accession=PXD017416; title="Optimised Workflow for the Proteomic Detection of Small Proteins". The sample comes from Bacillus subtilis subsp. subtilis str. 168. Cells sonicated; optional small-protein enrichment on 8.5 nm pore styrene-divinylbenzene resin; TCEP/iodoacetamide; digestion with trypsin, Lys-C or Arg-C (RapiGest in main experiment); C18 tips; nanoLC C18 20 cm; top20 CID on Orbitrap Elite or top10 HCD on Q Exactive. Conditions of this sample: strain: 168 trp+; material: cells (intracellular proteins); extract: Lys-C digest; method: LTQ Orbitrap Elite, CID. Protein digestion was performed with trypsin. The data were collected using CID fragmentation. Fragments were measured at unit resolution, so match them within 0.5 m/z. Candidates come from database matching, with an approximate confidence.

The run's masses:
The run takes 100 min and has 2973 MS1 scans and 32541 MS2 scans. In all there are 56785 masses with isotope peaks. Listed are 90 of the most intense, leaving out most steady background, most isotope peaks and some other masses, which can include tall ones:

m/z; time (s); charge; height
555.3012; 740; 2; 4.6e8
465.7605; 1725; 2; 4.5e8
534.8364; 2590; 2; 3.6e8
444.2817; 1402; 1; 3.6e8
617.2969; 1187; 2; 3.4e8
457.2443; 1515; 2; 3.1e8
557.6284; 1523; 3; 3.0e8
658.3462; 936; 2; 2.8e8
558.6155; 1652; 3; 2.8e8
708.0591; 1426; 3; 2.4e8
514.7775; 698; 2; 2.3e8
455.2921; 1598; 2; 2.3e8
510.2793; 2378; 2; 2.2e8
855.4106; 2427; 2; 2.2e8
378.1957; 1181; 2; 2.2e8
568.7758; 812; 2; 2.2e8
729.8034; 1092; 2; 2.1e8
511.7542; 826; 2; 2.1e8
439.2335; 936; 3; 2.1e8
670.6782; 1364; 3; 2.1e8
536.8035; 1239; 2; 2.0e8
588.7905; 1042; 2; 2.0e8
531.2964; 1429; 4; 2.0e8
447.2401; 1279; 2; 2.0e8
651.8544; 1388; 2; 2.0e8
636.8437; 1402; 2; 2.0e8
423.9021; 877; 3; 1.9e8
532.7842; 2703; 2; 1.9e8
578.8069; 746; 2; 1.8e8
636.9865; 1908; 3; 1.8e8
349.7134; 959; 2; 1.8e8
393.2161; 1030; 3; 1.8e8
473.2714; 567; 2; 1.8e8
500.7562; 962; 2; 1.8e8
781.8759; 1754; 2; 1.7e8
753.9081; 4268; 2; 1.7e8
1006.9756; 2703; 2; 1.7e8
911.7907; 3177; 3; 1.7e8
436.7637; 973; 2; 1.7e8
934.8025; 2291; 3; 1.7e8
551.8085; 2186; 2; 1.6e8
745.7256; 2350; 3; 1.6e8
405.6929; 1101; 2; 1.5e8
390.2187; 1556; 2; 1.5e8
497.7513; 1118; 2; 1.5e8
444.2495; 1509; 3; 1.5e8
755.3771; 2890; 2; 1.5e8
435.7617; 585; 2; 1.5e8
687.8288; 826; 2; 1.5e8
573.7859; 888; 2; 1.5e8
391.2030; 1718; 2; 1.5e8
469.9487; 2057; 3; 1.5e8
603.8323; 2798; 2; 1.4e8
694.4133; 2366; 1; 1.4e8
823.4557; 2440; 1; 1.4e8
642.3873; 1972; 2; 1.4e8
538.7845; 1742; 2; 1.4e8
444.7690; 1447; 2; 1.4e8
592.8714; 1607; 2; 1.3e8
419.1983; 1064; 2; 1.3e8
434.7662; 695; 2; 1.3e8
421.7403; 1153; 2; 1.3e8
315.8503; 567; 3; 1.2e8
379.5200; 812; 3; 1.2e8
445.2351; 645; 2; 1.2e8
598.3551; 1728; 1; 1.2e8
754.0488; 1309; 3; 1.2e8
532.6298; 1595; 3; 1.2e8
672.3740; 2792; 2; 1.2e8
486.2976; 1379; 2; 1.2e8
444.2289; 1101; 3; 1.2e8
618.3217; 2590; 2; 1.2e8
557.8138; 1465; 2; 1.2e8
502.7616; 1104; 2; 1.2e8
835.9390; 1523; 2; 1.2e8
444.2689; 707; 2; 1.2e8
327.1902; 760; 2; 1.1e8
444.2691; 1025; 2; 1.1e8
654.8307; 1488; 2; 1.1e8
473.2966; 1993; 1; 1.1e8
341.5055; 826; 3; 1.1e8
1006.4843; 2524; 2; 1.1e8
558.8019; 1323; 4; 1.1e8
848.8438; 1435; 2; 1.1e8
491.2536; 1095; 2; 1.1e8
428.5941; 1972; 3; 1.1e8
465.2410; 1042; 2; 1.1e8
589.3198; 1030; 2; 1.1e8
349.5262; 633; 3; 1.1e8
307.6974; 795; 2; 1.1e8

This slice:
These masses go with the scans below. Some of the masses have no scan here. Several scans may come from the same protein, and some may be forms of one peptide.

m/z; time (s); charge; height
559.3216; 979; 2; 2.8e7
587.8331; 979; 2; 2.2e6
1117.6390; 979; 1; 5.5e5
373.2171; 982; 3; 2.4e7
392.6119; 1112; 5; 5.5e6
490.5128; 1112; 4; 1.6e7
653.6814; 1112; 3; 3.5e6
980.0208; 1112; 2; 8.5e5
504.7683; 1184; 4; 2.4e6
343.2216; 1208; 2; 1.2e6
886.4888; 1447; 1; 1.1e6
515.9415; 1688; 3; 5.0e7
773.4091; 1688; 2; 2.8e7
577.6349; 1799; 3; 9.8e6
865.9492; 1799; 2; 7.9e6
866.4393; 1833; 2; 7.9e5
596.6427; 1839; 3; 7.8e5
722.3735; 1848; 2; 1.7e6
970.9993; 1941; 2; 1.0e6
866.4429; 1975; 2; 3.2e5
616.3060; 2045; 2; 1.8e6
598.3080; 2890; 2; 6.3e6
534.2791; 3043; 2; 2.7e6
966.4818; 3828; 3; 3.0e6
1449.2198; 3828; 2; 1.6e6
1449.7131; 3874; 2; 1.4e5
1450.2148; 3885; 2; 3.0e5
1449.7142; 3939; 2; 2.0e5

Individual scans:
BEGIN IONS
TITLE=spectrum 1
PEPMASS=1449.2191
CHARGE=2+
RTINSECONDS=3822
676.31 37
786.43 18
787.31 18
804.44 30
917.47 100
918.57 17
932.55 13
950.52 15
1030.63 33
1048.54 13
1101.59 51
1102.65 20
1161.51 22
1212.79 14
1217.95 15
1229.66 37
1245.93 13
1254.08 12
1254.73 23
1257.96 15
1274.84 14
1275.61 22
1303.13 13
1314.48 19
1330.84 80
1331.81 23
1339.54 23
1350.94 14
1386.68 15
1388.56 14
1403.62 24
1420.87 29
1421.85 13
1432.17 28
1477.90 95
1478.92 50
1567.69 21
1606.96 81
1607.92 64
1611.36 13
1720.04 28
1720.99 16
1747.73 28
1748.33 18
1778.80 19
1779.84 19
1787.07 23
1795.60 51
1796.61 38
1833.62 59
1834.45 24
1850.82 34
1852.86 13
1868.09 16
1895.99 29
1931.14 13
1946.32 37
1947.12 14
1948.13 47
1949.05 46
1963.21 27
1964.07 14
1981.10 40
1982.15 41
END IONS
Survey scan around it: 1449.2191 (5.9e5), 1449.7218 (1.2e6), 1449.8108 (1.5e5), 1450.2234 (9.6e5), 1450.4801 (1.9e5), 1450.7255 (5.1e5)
Explained peaks:
y6	676.31
y7	804.44
y8	917.47
y9	1030.63
y10	1101.59
y11	1229.66
y12	1330.84
y13	1477.90
y14	1606.96
y15	1720.04
y17	1948.13
y24²⁺	1339.54
b9	950.52
b14	1567.69
b17	1868.09
b18	1981.10
y7-H2O	786.43
y11-NH3	1212.79
b9-H2O	932.55
b12-NH3	1274.84
b13-NH3	1403.62
b16-H2O	1778.80
b11-NH3 or y20²⁺	1161.51
b13 or y25²⁺	1420.87
y8 isotope	918.57
y10 isotope	1102.65
y12 isotope	1331.81
y13 isotope	1478.92
y14 isotope	1607.92
y15 isotope	1720.99
b16-H2O isotope	1779.84
y17 isotope	1949.05
b18 isotope	1982.15
Matches:
1) GYAVGQFNLNNLEFTQAILQAAEEEK, probability 0.99

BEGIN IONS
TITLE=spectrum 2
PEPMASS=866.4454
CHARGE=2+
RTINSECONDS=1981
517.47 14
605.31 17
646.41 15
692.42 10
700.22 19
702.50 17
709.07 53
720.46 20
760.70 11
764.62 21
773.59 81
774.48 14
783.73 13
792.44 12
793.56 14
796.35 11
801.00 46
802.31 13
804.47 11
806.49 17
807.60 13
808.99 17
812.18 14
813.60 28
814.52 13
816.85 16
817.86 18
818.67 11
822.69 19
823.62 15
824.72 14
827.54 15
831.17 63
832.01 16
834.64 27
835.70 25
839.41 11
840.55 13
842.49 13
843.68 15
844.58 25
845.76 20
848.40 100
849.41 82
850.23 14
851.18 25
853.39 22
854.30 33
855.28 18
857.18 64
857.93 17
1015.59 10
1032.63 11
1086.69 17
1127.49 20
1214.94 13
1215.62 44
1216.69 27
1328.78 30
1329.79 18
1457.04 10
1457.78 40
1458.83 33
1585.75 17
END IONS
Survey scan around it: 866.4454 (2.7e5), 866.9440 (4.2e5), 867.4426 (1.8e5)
Explained peaks:
y4	517.47
y5	646.41
y9	1032.63
y12²⁺	709.07
y13²⁺	773.59
y14²⁺	831.17
b7	813.60
b9	1015.59
b10	1086.69
b11	1215.62
b12	1328.78
b13	1457.78
b14	1585.75
b7-NH3	796.35
precursor-H2O²⁺	857.18
b7 isotope	814.52
b11 isotope	1216.69
b12 isotope	1329.79
b13 isotope	1458.83
Matches:
1) AN[Deamidated]EIRDLTTAEIEQK, probability 0.95

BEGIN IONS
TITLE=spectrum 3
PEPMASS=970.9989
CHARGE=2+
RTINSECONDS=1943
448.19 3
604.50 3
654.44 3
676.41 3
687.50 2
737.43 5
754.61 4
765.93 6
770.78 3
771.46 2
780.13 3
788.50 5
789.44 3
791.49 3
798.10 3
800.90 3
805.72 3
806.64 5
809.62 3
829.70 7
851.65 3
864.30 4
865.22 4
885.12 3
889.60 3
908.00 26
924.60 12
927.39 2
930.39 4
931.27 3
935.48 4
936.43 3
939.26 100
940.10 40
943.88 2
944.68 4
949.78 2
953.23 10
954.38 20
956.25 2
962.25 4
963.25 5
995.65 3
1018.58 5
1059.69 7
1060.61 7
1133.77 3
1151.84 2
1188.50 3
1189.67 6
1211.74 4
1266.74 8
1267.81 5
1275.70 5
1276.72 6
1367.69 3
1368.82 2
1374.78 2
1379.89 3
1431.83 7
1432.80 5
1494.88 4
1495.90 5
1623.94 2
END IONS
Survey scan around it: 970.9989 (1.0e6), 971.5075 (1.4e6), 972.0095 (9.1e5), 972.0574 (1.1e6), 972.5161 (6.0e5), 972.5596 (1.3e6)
Explained peaks:
y10	1059.69
y12	1275.70
y13	1374.78
y14	1431.83
b10	939.26
b10 isotope	940.10
y14 isotope	1432.80
Matches:
1) SPVILGVSEGAGRYM[Oxidation]GGFK, probability 0.99

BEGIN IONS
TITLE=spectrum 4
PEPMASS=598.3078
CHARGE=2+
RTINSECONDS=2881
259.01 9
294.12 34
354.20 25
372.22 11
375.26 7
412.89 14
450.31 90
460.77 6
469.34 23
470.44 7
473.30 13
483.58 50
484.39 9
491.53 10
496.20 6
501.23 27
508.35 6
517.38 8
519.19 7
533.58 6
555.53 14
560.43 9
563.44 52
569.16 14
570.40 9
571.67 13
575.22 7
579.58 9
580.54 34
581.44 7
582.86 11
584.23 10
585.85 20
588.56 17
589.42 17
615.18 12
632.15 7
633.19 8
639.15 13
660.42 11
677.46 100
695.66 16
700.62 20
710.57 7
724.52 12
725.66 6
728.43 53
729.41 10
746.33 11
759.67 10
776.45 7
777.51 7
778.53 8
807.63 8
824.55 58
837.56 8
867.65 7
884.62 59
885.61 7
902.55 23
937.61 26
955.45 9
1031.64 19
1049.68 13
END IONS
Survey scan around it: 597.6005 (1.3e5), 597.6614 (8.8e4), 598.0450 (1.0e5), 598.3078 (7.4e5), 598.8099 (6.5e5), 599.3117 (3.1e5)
Explained peaks:
y2	294.12
y3	450.31
y4	563.44
y5	677.46
y6	824.55
y6²⁺	412.89
y7	937.61
y7²⁺	469.34
b3	372.22
b4	519.19
b6	746.33
b7	902.55
b8	1049.68
y5-NH3	660.42
y6-NH3	807.63
b3-H2O	354.20
b4-H2O	501.23
b6-H2O	728.43
b7-H2O	884.62
b8-H2O	1031.64
precursor-H2O²⁺	589.42
Matches:
1) EELFNLRFQ, probability 0.99

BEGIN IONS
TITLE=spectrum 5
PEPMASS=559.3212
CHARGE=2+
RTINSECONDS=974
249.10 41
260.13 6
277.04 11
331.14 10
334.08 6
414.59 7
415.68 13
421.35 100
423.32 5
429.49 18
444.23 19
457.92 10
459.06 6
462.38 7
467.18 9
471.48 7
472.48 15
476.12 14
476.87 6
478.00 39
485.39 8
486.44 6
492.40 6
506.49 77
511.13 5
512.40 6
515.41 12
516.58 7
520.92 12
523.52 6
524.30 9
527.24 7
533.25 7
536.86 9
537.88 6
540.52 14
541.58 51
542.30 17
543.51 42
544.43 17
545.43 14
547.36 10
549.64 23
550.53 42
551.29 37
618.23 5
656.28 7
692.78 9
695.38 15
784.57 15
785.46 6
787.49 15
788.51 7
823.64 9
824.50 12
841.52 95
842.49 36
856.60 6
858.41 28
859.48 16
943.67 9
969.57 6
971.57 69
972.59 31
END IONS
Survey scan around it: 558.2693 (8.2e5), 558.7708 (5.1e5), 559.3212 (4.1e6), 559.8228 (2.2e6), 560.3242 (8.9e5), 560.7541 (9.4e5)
Explained peaks:
y3	331.14
y7	784.57
y8	841.52
y8²⁺	421.35
y9²⁺	478.00
b2	277.04
b3	334.08
b7	787.49
b8	858.41
b9	971.57
y8-NH3	824.50
a2	249.10
precursor-H2O²⁺	550.53
y7 isotope	785.46
b7 isotope	788.51
y8 isotope	842.49
b8 isotope	859.48
b9 isotope	972.59
Matches:
1) YLGPAREAIK, probability 0.98

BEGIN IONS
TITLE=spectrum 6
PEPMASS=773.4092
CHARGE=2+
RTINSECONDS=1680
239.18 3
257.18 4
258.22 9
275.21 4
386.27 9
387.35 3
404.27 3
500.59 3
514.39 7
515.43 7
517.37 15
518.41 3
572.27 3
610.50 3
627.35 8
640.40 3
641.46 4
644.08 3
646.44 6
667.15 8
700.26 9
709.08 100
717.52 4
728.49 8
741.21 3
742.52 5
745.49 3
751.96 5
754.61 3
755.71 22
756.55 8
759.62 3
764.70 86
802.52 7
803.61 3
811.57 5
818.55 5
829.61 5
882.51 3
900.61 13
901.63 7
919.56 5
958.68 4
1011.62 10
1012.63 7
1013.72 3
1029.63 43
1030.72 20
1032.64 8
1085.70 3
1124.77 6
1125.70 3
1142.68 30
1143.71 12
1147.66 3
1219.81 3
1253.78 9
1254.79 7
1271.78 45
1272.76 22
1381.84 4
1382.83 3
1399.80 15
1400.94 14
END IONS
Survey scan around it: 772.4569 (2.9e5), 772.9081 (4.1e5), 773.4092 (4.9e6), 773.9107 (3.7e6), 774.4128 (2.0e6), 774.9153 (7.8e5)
Relative to scan 2, the neutral mass is about 186.07 Da lighter. The peaks in common include scan 2's y4, y5, y9 and y12²⁺. Moved by the same mass: scan 2's b7 to 627.35 (b5 here), b9 to 829.61 (b7 here), b10 to 900.61 (b8 here), b11 to 1029.63 (b9 here), b12 to 1142.68 (b10 here).
Explained peaks:
y2	275.21
y3	404.27
y4	517.37
y5	646.44
y6	717.52
y7	818.55
y8	919.56
y9	1032.64
y10	1147.66
y12²⁺	709.08
b4	514.39
b5	627.35
b6	728.49
b7	829.61
b8	900.61
b9	1029.63
b10	1142.68
b11	1271.78
b12	1399.80
y2-H2O	257.18
y2-NH3	258.22
y3-H2O	386.27
b5-NH3	610.50
b7-H2O	811.57
b8-H2O	882.51
b9-H2O	1011.62
b10-H2O	1124.77
b11-H2O	1253.78
b12-H2O	1381.84
precursor-H2O²⁺	764.70
y4 isotope	518.41
b9 isotope	1030.72
b10 isotope	1143.71
b11 isotope	1272.76
b12 isotope	1400.94
Matches:
1) EIRDLTTAEIEQK, probability 0.99

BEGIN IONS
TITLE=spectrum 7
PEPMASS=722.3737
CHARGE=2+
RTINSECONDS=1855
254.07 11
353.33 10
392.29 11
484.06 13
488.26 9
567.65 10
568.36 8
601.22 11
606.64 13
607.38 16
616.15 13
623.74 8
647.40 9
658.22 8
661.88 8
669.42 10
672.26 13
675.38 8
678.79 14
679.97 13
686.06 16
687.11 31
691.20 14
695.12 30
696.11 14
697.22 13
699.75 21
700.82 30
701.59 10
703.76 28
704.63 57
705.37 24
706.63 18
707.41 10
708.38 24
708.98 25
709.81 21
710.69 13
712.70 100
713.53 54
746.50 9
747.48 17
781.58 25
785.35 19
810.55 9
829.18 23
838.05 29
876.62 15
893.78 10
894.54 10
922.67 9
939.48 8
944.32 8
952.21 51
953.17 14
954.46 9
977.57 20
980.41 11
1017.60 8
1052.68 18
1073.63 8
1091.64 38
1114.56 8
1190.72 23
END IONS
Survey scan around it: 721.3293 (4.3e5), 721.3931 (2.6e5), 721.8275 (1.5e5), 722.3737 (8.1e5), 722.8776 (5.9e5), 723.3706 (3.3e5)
Explained peaks:
y4	392.29
y7	747.48
y8	876.62
y9	977.57
y10	1091.64
y11	1190.72
b3	353.33
b5	568.36
b8	939.48
b9	1052.68
y10-H2O	1073.63
a6	669.42
Matches:
1) [Delta:H(2)C(2)]-INVNTENQISSAK, probability 0.85
2) none of these, probability 0.15

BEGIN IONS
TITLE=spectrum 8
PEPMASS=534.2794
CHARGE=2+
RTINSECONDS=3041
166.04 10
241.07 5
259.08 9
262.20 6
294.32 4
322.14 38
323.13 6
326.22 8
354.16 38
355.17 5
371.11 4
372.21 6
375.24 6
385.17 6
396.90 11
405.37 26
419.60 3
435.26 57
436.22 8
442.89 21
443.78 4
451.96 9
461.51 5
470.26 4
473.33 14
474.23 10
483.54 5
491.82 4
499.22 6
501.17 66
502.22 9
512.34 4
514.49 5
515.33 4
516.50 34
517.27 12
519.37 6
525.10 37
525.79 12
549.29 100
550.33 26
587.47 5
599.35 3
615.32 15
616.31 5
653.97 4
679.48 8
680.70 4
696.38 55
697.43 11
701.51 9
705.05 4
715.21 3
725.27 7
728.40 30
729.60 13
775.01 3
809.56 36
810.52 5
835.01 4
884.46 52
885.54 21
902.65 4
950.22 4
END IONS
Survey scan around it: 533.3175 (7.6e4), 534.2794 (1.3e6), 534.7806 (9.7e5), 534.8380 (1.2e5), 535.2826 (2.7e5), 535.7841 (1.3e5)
Compared with scan 4, the neutral mass is about 128.06 Da lighter. Recurring here: scan 4's b3 and b4. Moved by the same mass: that scan's y2 to 166.04 (y1 here), y3 to 322.14 (y2 here), y4 to 435.26 (y3 here), y5 to 549.29 (y4 here), y6 to 696.38 (y5 here).
Explained peaks:
y1	166.04
y2	322.14
y3	435.26
y4	549.29
y5	696.38
y6	809.56
y6²⁺	405.37
b2	259.08
b3	372.21
b4	519.37
b7²⁺	451.96
b2-H2O	241.07
b3-H2O	354.16
b4-H2O	501.17
b5-H2O	615.32
b6-H2O	728.40
b7-H2O	884.46
precursor-H2O²⁺	525.10
y3 isotope	436.22
b4-H2O isotope	502.22
y4 isotope	550.33
y5 isotope	697.43
b6-H2O isotope	729.60
y6 isotope	810.52
b7-H2O isotope	885.54
Matches:
1) EELFNLRF, probability 0.99

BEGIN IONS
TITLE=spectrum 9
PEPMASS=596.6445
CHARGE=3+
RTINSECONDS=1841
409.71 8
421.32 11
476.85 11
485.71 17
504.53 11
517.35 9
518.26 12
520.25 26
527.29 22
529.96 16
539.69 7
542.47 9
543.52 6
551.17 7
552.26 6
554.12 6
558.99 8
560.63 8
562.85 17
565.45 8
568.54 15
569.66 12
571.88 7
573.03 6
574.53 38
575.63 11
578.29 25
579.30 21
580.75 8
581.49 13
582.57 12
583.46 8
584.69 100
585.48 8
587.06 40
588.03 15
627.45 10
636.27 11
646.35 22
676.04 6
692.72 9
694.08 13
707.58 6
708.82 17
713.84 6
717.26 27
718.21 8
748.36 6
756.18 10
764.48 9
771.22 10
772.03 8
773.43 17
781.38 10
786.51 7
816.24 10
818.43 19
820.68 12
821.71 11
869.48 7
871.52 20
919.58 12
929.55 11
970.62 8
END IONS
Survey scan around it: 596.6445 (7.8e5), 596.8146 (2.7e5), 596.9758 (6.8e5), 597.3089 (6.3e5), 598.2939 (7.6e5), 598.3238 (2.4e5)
Compared with scan 2, this peptide measures about 56.04 Da heavier. Shared peaks include that scan's y4, y5, y12²⁺ and y13²⁺. Moved by the same mass: scan 2's b7 to 869.48.
Explained peaks:
y4	517.35
y5	646.35
y6	717.26
y7	818.43
y7²⁺	409.71
y8	919.58
y10²⁺	574.53
y12²⁺	708.82
y13²⁺	773.43
y14³⁺	554.12
b7	869.48
b8	970.62
b8²⁺	485.71
b10²⁺	571.88
b11²⁺	636.27
y6 isotope	718.21
Matches:
1) [Carbamidomethyl]-ANEIRDLTTAEIEQK, probability 0.65
2) none of these, probability 0.35

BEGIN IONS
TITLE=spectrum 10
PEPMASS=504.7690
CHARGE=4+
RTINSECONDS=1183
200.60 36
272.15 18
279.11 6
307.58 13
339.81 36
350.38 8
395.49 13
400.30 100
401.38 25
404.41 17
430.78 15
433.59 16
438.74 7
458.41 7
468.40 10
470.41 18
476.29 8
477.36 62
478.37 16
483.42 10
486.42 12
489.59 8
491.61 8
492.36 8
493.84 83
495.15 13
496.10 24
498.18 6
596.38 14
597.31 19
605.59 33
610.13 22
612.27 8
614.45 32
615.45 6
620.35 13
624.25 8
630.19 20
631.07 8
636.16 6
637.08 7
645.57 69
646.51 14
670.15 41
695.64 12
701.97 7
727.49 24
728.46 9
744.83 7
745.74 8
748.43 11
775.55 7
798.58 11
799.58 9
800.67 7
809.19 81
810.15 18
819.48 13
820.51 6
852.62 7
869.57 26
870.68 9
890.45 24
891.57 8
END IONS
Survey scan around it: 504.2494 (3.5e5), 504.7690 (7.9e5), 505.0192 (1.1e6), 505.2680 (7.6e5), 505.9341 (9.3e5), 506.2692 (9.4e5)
Explained peaks:
y3	400.30
y5²⁺	339.81
y10²⁺	610.13
y11²⁺	645.57
y11³⁺	430.78
y12²⁺	701.97
y16³⁺	630.19
b5	614.45
b6	727.49
b7	798.58
b8	869.57
b11²⁺	605.59
b12²⁺	670.15
b14²⁺	809.19
b8-NH3	852.62
b5-H2O or b11-H2O²⁺	596.38
y15³⁺ or b5-NH3	597.31
b16³⁺ or y16-H2O³⁺	624.25
y3 isotope	401.38
b5 isotope	615.45
b6 isotope	728.46
b8 isotope	870.68
Matches:
1) [Carbamidomethyl]-AVRETLAAKPDEYDPRK, probability 0.75
2) AVRE[Carbamidomethyl]TLAAKPDEYDPRK, probability 0.10
3) none of these, probability 0.15
Positional isomers that this scan does not fully resolve.

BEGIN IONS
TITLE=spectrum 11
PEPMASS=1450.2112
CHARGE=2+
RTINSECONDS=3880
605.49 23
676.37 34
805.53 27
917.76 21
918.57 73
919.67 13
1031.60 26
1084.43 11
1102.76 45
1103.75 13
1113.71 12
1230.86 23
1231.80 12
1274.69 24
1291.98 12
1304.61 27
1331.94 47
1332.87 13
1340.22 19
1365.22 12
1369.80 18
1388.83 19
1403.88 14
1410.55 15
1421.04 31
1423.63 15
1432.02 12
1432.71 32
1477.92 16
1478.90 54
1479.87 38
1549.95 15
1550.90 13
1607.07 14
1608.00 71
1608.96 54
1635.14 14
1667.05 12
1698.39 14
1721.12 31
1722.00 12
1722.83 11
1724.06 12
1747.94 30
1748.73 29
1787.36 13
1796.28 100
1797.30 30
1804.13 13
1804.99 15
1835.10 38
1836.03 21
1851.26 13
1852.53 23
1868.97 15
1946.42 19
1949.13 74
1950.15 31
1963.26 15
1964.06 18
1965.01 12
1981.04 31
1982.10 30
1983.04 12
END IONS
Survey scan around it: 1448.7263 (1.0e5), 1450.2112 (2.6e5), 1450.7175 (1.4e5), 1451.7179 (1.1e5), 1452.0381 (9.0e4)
Explained peaks:
y5	605.49
y6	676.37
y7	805.53
y8	918.57
y9	1031.60
y10	1102.76
y11	1230.86
y12	1331.94
y13	1478.90
y14	1608.00
y15	1721.12
y16	1835.10
y17	1949.13
y23²⁺	1304.61
b12	1291.98
b13	1421.04
b18	1981.04
b12-NH3	1274.69
b13-NH3	1403.88
b14-H2O	1549.95
b18-H2O	1963.26
y8 isotope	919.67
y10 isotope	1103.75
y11 isotope	1231.80
y12 isotope	1332.87
y13 isotope	1479.87
y14 isotope	1608.96
y15 isotope	1722.00
y16 isotope	1836.03
y17 isotope	1950.15
b18-H2O isotope	1964.06
b18 isotope	1982.10
Matches:
1) GYAVGQFNLNNLEFTQAILQ[Deamidated]AAEEEK with an M+1 precursor, probability 0.55
2) GYAVGQFNLNNLEFTQ[Deamidated]AILQ[Deamidated]AAEEEK, probability 0.20
3) none of these, probability 0.25
Either deamidation, or the instrument picked a heavier isotope.

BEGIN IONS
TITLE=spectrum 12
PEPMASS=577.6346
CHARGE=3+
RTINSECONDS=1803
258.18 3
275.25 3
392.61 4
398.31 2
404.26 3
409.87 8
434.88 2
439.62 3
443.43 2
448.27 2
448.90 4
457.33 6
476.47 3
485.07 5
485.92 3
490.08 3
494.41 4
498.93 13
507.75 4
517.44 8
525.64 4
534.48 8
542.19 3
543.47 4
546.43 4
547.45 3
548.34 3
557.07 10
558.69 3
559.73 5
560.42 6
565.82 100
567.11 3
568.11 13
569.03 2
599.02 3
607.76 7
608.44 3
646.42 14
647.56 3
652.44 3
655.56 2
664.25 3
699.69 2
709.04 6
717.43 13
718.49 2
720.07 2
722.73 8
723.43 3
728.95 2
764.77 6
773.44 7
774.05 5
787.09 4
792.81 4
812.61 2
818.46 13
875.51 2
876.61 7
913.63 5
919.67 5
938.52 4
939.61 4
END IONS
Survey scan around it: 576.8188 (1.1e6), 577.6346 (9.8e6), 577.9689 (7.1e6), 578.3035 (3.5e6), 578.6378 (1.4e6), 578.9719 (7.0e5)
Against scan 6, this peptide measures about 185.08 Da heavier. Shared peaks include scan 6's y2, y3, y4, y5, y6, y7 and y8. Shifted by that mass: scan 6's b5 to 812.61 (b7 here), b6 to 913.63 (b8 here).
Explained peaks:
y2	275.25
y3	404.26
y4	517.44
y5	646.42
y6	717.43
y7	818.46
y7²⁺	409.87
y8	919.67
b7	812.61
b8	913.63
b9-H2O²⁺	498.93
y5 isotope	647.56
y6 isotope	718.49
Matches:
1) ANEIRDLTTAEIEQK, probability 0.99

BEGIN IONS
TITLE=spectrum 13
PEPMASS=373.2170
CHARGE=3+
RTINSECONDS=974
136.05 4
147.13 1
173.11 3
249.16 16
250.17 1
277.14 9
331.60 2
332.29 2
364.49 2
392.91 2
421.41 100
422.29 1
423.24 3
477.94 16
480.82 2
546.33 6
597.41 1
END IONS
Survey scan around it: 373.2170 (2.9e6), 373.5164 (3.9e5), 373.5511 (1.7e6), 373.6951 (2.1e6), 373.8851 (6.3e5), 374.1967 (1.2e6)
Same neutral mass as scan 5, at another charge and at about the same time. The peaks in common include that scan's b2, y8²⁺ and y9²⁺.
Explained peaks:
y7²⁺	392.91
y8²⁺	421.41
y9²⁺	477.94
b2	277.14
a2	249.16
Matches:
1) YLGPAREAIK, probability 0.99

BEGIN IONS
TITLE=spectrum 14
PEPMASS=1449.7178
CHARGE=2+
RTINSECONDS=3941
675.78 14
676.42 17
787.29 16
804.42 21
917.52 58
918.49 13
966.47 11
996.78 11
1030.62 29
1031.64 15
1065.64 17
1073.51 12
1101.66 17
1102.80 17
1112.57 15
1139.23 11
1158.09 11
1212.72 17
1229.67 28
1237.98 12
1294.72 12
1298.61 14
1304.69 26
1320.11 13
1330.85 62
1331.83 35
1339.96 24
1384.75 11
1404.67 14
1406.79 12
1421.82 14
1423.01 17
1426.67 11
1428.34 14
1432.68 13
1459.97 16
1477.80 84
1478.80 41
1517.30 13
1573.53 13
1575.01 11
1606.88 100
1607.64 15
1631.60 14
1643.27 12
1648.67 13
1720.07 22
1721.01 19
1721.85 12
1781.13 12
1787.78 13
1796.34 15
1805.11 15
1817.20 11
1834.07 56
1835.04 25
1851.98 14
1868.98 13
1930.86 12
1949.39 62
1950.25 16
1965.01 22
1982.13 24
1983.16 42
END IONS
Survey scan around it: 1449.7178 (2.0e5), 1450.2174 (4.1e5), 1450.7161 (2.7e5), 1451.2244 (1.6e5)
Relative to scan 1, this peptide measures about 1.00 Da heavier. Recurring here: scan 1's y9, y10, y11, y12, y13, y14, y15 and y24²⁺.
Explained peaks:
y6	676.42
y7	804.42
y8	917.52
y9	1030.62
y10	1101.66
y11	1229.67
y12	1330.85
y13	1477.80
y14	1606.88
y15	1720.07
y16	1834.07
y24²⁺	1339.96
b10	1065.64
b13	1421.82
b17	1868.98
b18	1982.13
y11-NH3	1212.72
b13-NH3	1404.67
b17-NH3	1851.98
b18-NH3	1965.01
y8 isotope	918.49
y12 isotope	1331.83
y13 isotope	1478.80
y15 isotope	1721.01
y16 isotope	1835.04
Matches:
1) GYAVGQFNLN[Deamidated]NLEFTQAILQAAEEEK, probability 0.75
2) GYAVGQFNLNN[Deamidated]LEFTQAILQAAEEEK, probability 0.15
Positional isomers that this scan does not fully resolve.

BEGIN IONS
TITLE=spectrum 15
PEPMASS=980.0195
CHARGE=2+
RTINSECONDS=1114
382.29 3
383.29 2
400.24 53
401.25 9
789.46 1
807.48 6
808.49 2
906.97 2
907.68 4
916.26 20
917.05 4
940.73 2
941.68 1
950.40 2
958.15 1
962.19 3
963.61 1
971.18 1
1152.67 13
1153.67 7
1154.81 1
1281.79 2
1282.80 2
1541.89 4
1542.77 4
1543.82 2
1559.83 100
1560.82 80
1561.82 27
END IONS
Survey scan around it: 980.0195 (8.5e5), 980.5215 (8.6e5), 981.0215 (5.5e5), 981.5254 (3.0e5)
Explained peaks:
y3	400.24
y6	807.48
b11	1152.67
b12	1281.79
b14	1559.83
b16²⁺	906.97
y3-H2O	382.29
y6-H2O	789.46
b14-H2O	1541.89
b14-NH3	1542.77
y3 isotope	401.25
y6 isotope	808.49
b11 isotope	1153.67
b12 isotope	1282.80
b14-NH3 isotope	1543.82
b14 isotope	1560.82
Matches:
1) AVRETLAAKPDEYDPRK, probability 0.90

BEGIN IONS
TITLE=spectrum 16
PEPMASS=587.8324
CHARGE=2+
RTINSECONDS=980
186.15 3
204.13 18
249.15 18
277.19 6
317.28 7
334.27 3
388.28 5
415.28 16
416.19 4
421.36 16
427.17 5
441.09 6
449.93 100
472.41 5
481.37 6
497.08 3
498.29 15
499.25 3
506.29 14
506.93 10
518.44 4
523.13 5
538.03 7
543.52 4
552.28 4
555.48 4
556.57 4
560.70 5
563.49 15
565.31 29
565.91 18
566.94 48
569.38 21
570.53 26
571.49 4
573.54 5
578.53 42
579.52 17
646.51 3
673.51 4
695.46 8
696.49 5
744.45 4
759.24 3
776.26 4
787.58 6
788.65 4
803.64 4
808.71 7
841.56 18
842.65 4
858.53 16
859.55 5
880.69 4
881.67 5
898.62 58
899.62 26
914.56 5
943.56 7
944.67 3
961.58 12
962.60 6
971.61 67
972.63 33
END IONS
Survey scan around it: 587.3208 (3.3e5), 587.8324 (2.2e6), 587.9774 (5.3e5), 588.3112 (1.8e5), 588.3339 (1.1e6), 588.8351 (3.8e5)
Explained peaks: none made
Matches: unassigned

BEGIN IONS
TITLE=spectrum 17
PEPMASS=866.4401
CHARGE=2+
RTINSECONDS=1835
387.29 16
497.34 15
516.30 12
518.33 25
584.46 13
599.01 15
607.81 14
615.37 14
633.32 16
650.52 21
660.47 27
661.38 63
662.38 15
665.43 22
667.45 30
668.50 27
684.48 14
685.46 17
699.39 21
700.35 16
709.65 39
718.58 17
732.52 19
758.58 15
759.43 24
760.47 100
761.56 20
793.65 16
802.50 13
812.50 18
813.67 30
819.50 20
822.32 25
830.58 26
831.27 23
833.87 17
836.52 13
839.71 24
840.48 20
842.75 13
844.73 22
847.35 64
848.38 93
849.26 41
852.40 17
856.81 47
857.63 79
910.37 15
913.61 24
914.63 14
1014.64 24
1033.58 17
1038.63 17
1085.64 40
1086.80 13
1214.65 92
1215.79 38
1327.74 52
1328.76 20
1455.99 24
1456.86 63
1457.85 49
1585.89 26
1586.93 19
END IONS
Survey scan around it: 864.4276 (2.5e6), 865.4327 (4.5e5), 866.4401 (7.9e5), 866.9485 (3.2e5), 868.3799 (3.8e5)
Explained peaks:
y4	518.33
y6	718.58
y7	819.50
y9	1033.58
y12²⁺	709.65
y14²⁺	831.27
b5	584.46
b6	699.39
b7	812.50
b8	913.61
b9	1014.64
b10	1085.64
b11	1214.65
b12	1327.74
b13	1456.86
b14	1585.89
b14²⁺	793.65
y3-H2O	387.29
y7-NH3	802.50
precursor-H2O²⁺	857.63
b8 isotope	914.63
b10 isotope	1086.80
b11 isotope	1215.79
b12 isotope	1328.76
b13 isotope	1457.85
b14 isotope	1586.93
Matches:
1) ANEIRDLTTAEIEQ[Deamidated]K, probability 0.95

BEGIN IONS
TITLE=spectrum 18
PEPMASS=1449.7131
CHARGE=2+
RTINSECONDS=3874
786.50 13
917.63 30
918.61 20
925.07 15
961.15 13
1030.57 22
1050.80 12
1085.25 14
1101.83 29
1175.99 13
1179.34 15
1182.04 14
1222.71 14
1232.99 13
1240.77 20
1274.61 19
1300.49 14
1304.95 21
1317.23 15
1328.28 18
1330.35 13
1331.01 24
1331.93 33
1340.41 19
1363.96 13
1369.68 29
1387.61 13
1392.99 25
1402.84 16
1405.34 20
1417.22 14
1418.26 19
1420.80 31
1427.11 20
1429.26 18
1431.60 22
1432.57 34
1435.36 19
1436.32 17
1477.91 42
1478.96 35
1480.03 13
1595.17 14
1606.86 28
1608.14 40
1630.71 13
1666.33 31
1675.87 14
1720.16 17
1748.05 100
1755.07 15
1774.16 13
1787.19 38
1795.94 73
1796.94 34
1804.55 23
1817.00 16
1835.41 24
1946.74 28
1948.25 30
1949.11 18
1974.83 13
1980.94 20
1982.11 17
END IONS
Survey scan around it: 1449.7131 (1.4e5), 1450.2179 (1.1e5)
Explained peaks: none made
Matches: not identified

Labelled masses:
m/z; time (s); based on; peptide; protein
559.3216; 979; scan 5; YLGPAREAIK; fbaA
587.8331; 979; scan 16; unassigned; -
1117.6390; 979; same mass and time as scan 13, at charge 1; YLGPAREAIK; fbaA
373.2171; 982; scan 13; YLGPAREAIK; fbaA
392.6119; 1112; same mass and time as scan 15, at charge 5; AVRETLAAKPDEYDPRK; fbaA
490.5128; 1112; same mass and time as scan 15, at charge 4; AVRETLAAKPDEYDPRK; fbaA
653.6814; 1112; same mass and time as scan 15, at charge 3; AVRETLAAKPDEYDPRK; fbaA
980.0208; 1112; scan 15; AVRETLAAKPDEYDPRK; fbaA
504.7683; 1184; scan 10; [Carbamidomethyl]-AVRETLAAKPDEYDPRK (site uncertain); fbaA
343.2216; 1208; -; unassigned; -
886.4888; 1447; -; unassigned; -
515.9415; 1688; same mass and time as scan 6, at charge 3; EIRDLTTAEIEQK; rpmC
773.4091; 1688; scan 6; EIRDLTTAEIEQK; rpmC
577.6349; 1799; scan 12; ANEIRDLTTAEIEQK; rpmC
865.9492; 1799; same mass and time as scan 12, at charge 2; ANEIRDLTTAEIEQK; rpmC
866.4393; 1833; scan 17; ANEIRDLTTAEIEQ[Deamidated]K; rpmC
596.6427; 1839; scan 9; [Carbamidomethyl]-ANEIRDLTTAEIEQK (uncertain); rpmC, if the peptide is right
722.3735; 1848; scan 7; [Delta:H(2)C(2)]-INVNTENQISSAK; fbaA
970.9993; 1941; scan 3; SPVILGVSEGAGRYM[Oxidation]GGFK; fbaA
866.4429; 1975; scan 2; AN[Deamidated]EIRDLTTAEIEQK; rpmC
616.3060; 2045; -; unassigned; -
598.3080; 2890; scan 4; EELFNLRFQ; rpmC
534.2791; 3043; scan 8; EELFNLRF; rpmC
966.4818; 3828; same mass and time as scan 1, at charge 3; GYAVGQFNLNNLEFTQAILQAAEEEK; fbaA
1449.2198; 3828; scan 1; GYAVGQFNLNNLEFTQAILQAAEEEK; fbaA
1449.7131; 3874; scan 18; unassigned; -
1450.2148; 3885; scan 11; GYAVGQFNLNNLEFTQAILQ[Deamidated]AAEEEK with an M+1 precursor (uncertain); fbaA, if the peptide is right
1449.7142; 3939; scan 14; GYAVGQFNLN[Deamidated]NLEFTQAILQAAEEEK (site uncertain); fbaA

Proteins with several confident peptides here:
- Scans 1, 3, 5, 7, 10, 13, 14 and 15: 5 peptides of Probable fructose-bisphosphate aldolase (fbaA, P13243). These scans cover residues 17-61 and 230-269 of its 285 residues. Scan 11 may belong here too.
- Scans 2, 4, 6, 8, 12 and 17: 4 peptides of Large ribosomal subunit protein uL29 (rpmC, P12873). These scans cover residues 3-17 and 23-31 of its 66 residues. Scan 9 may belong here too.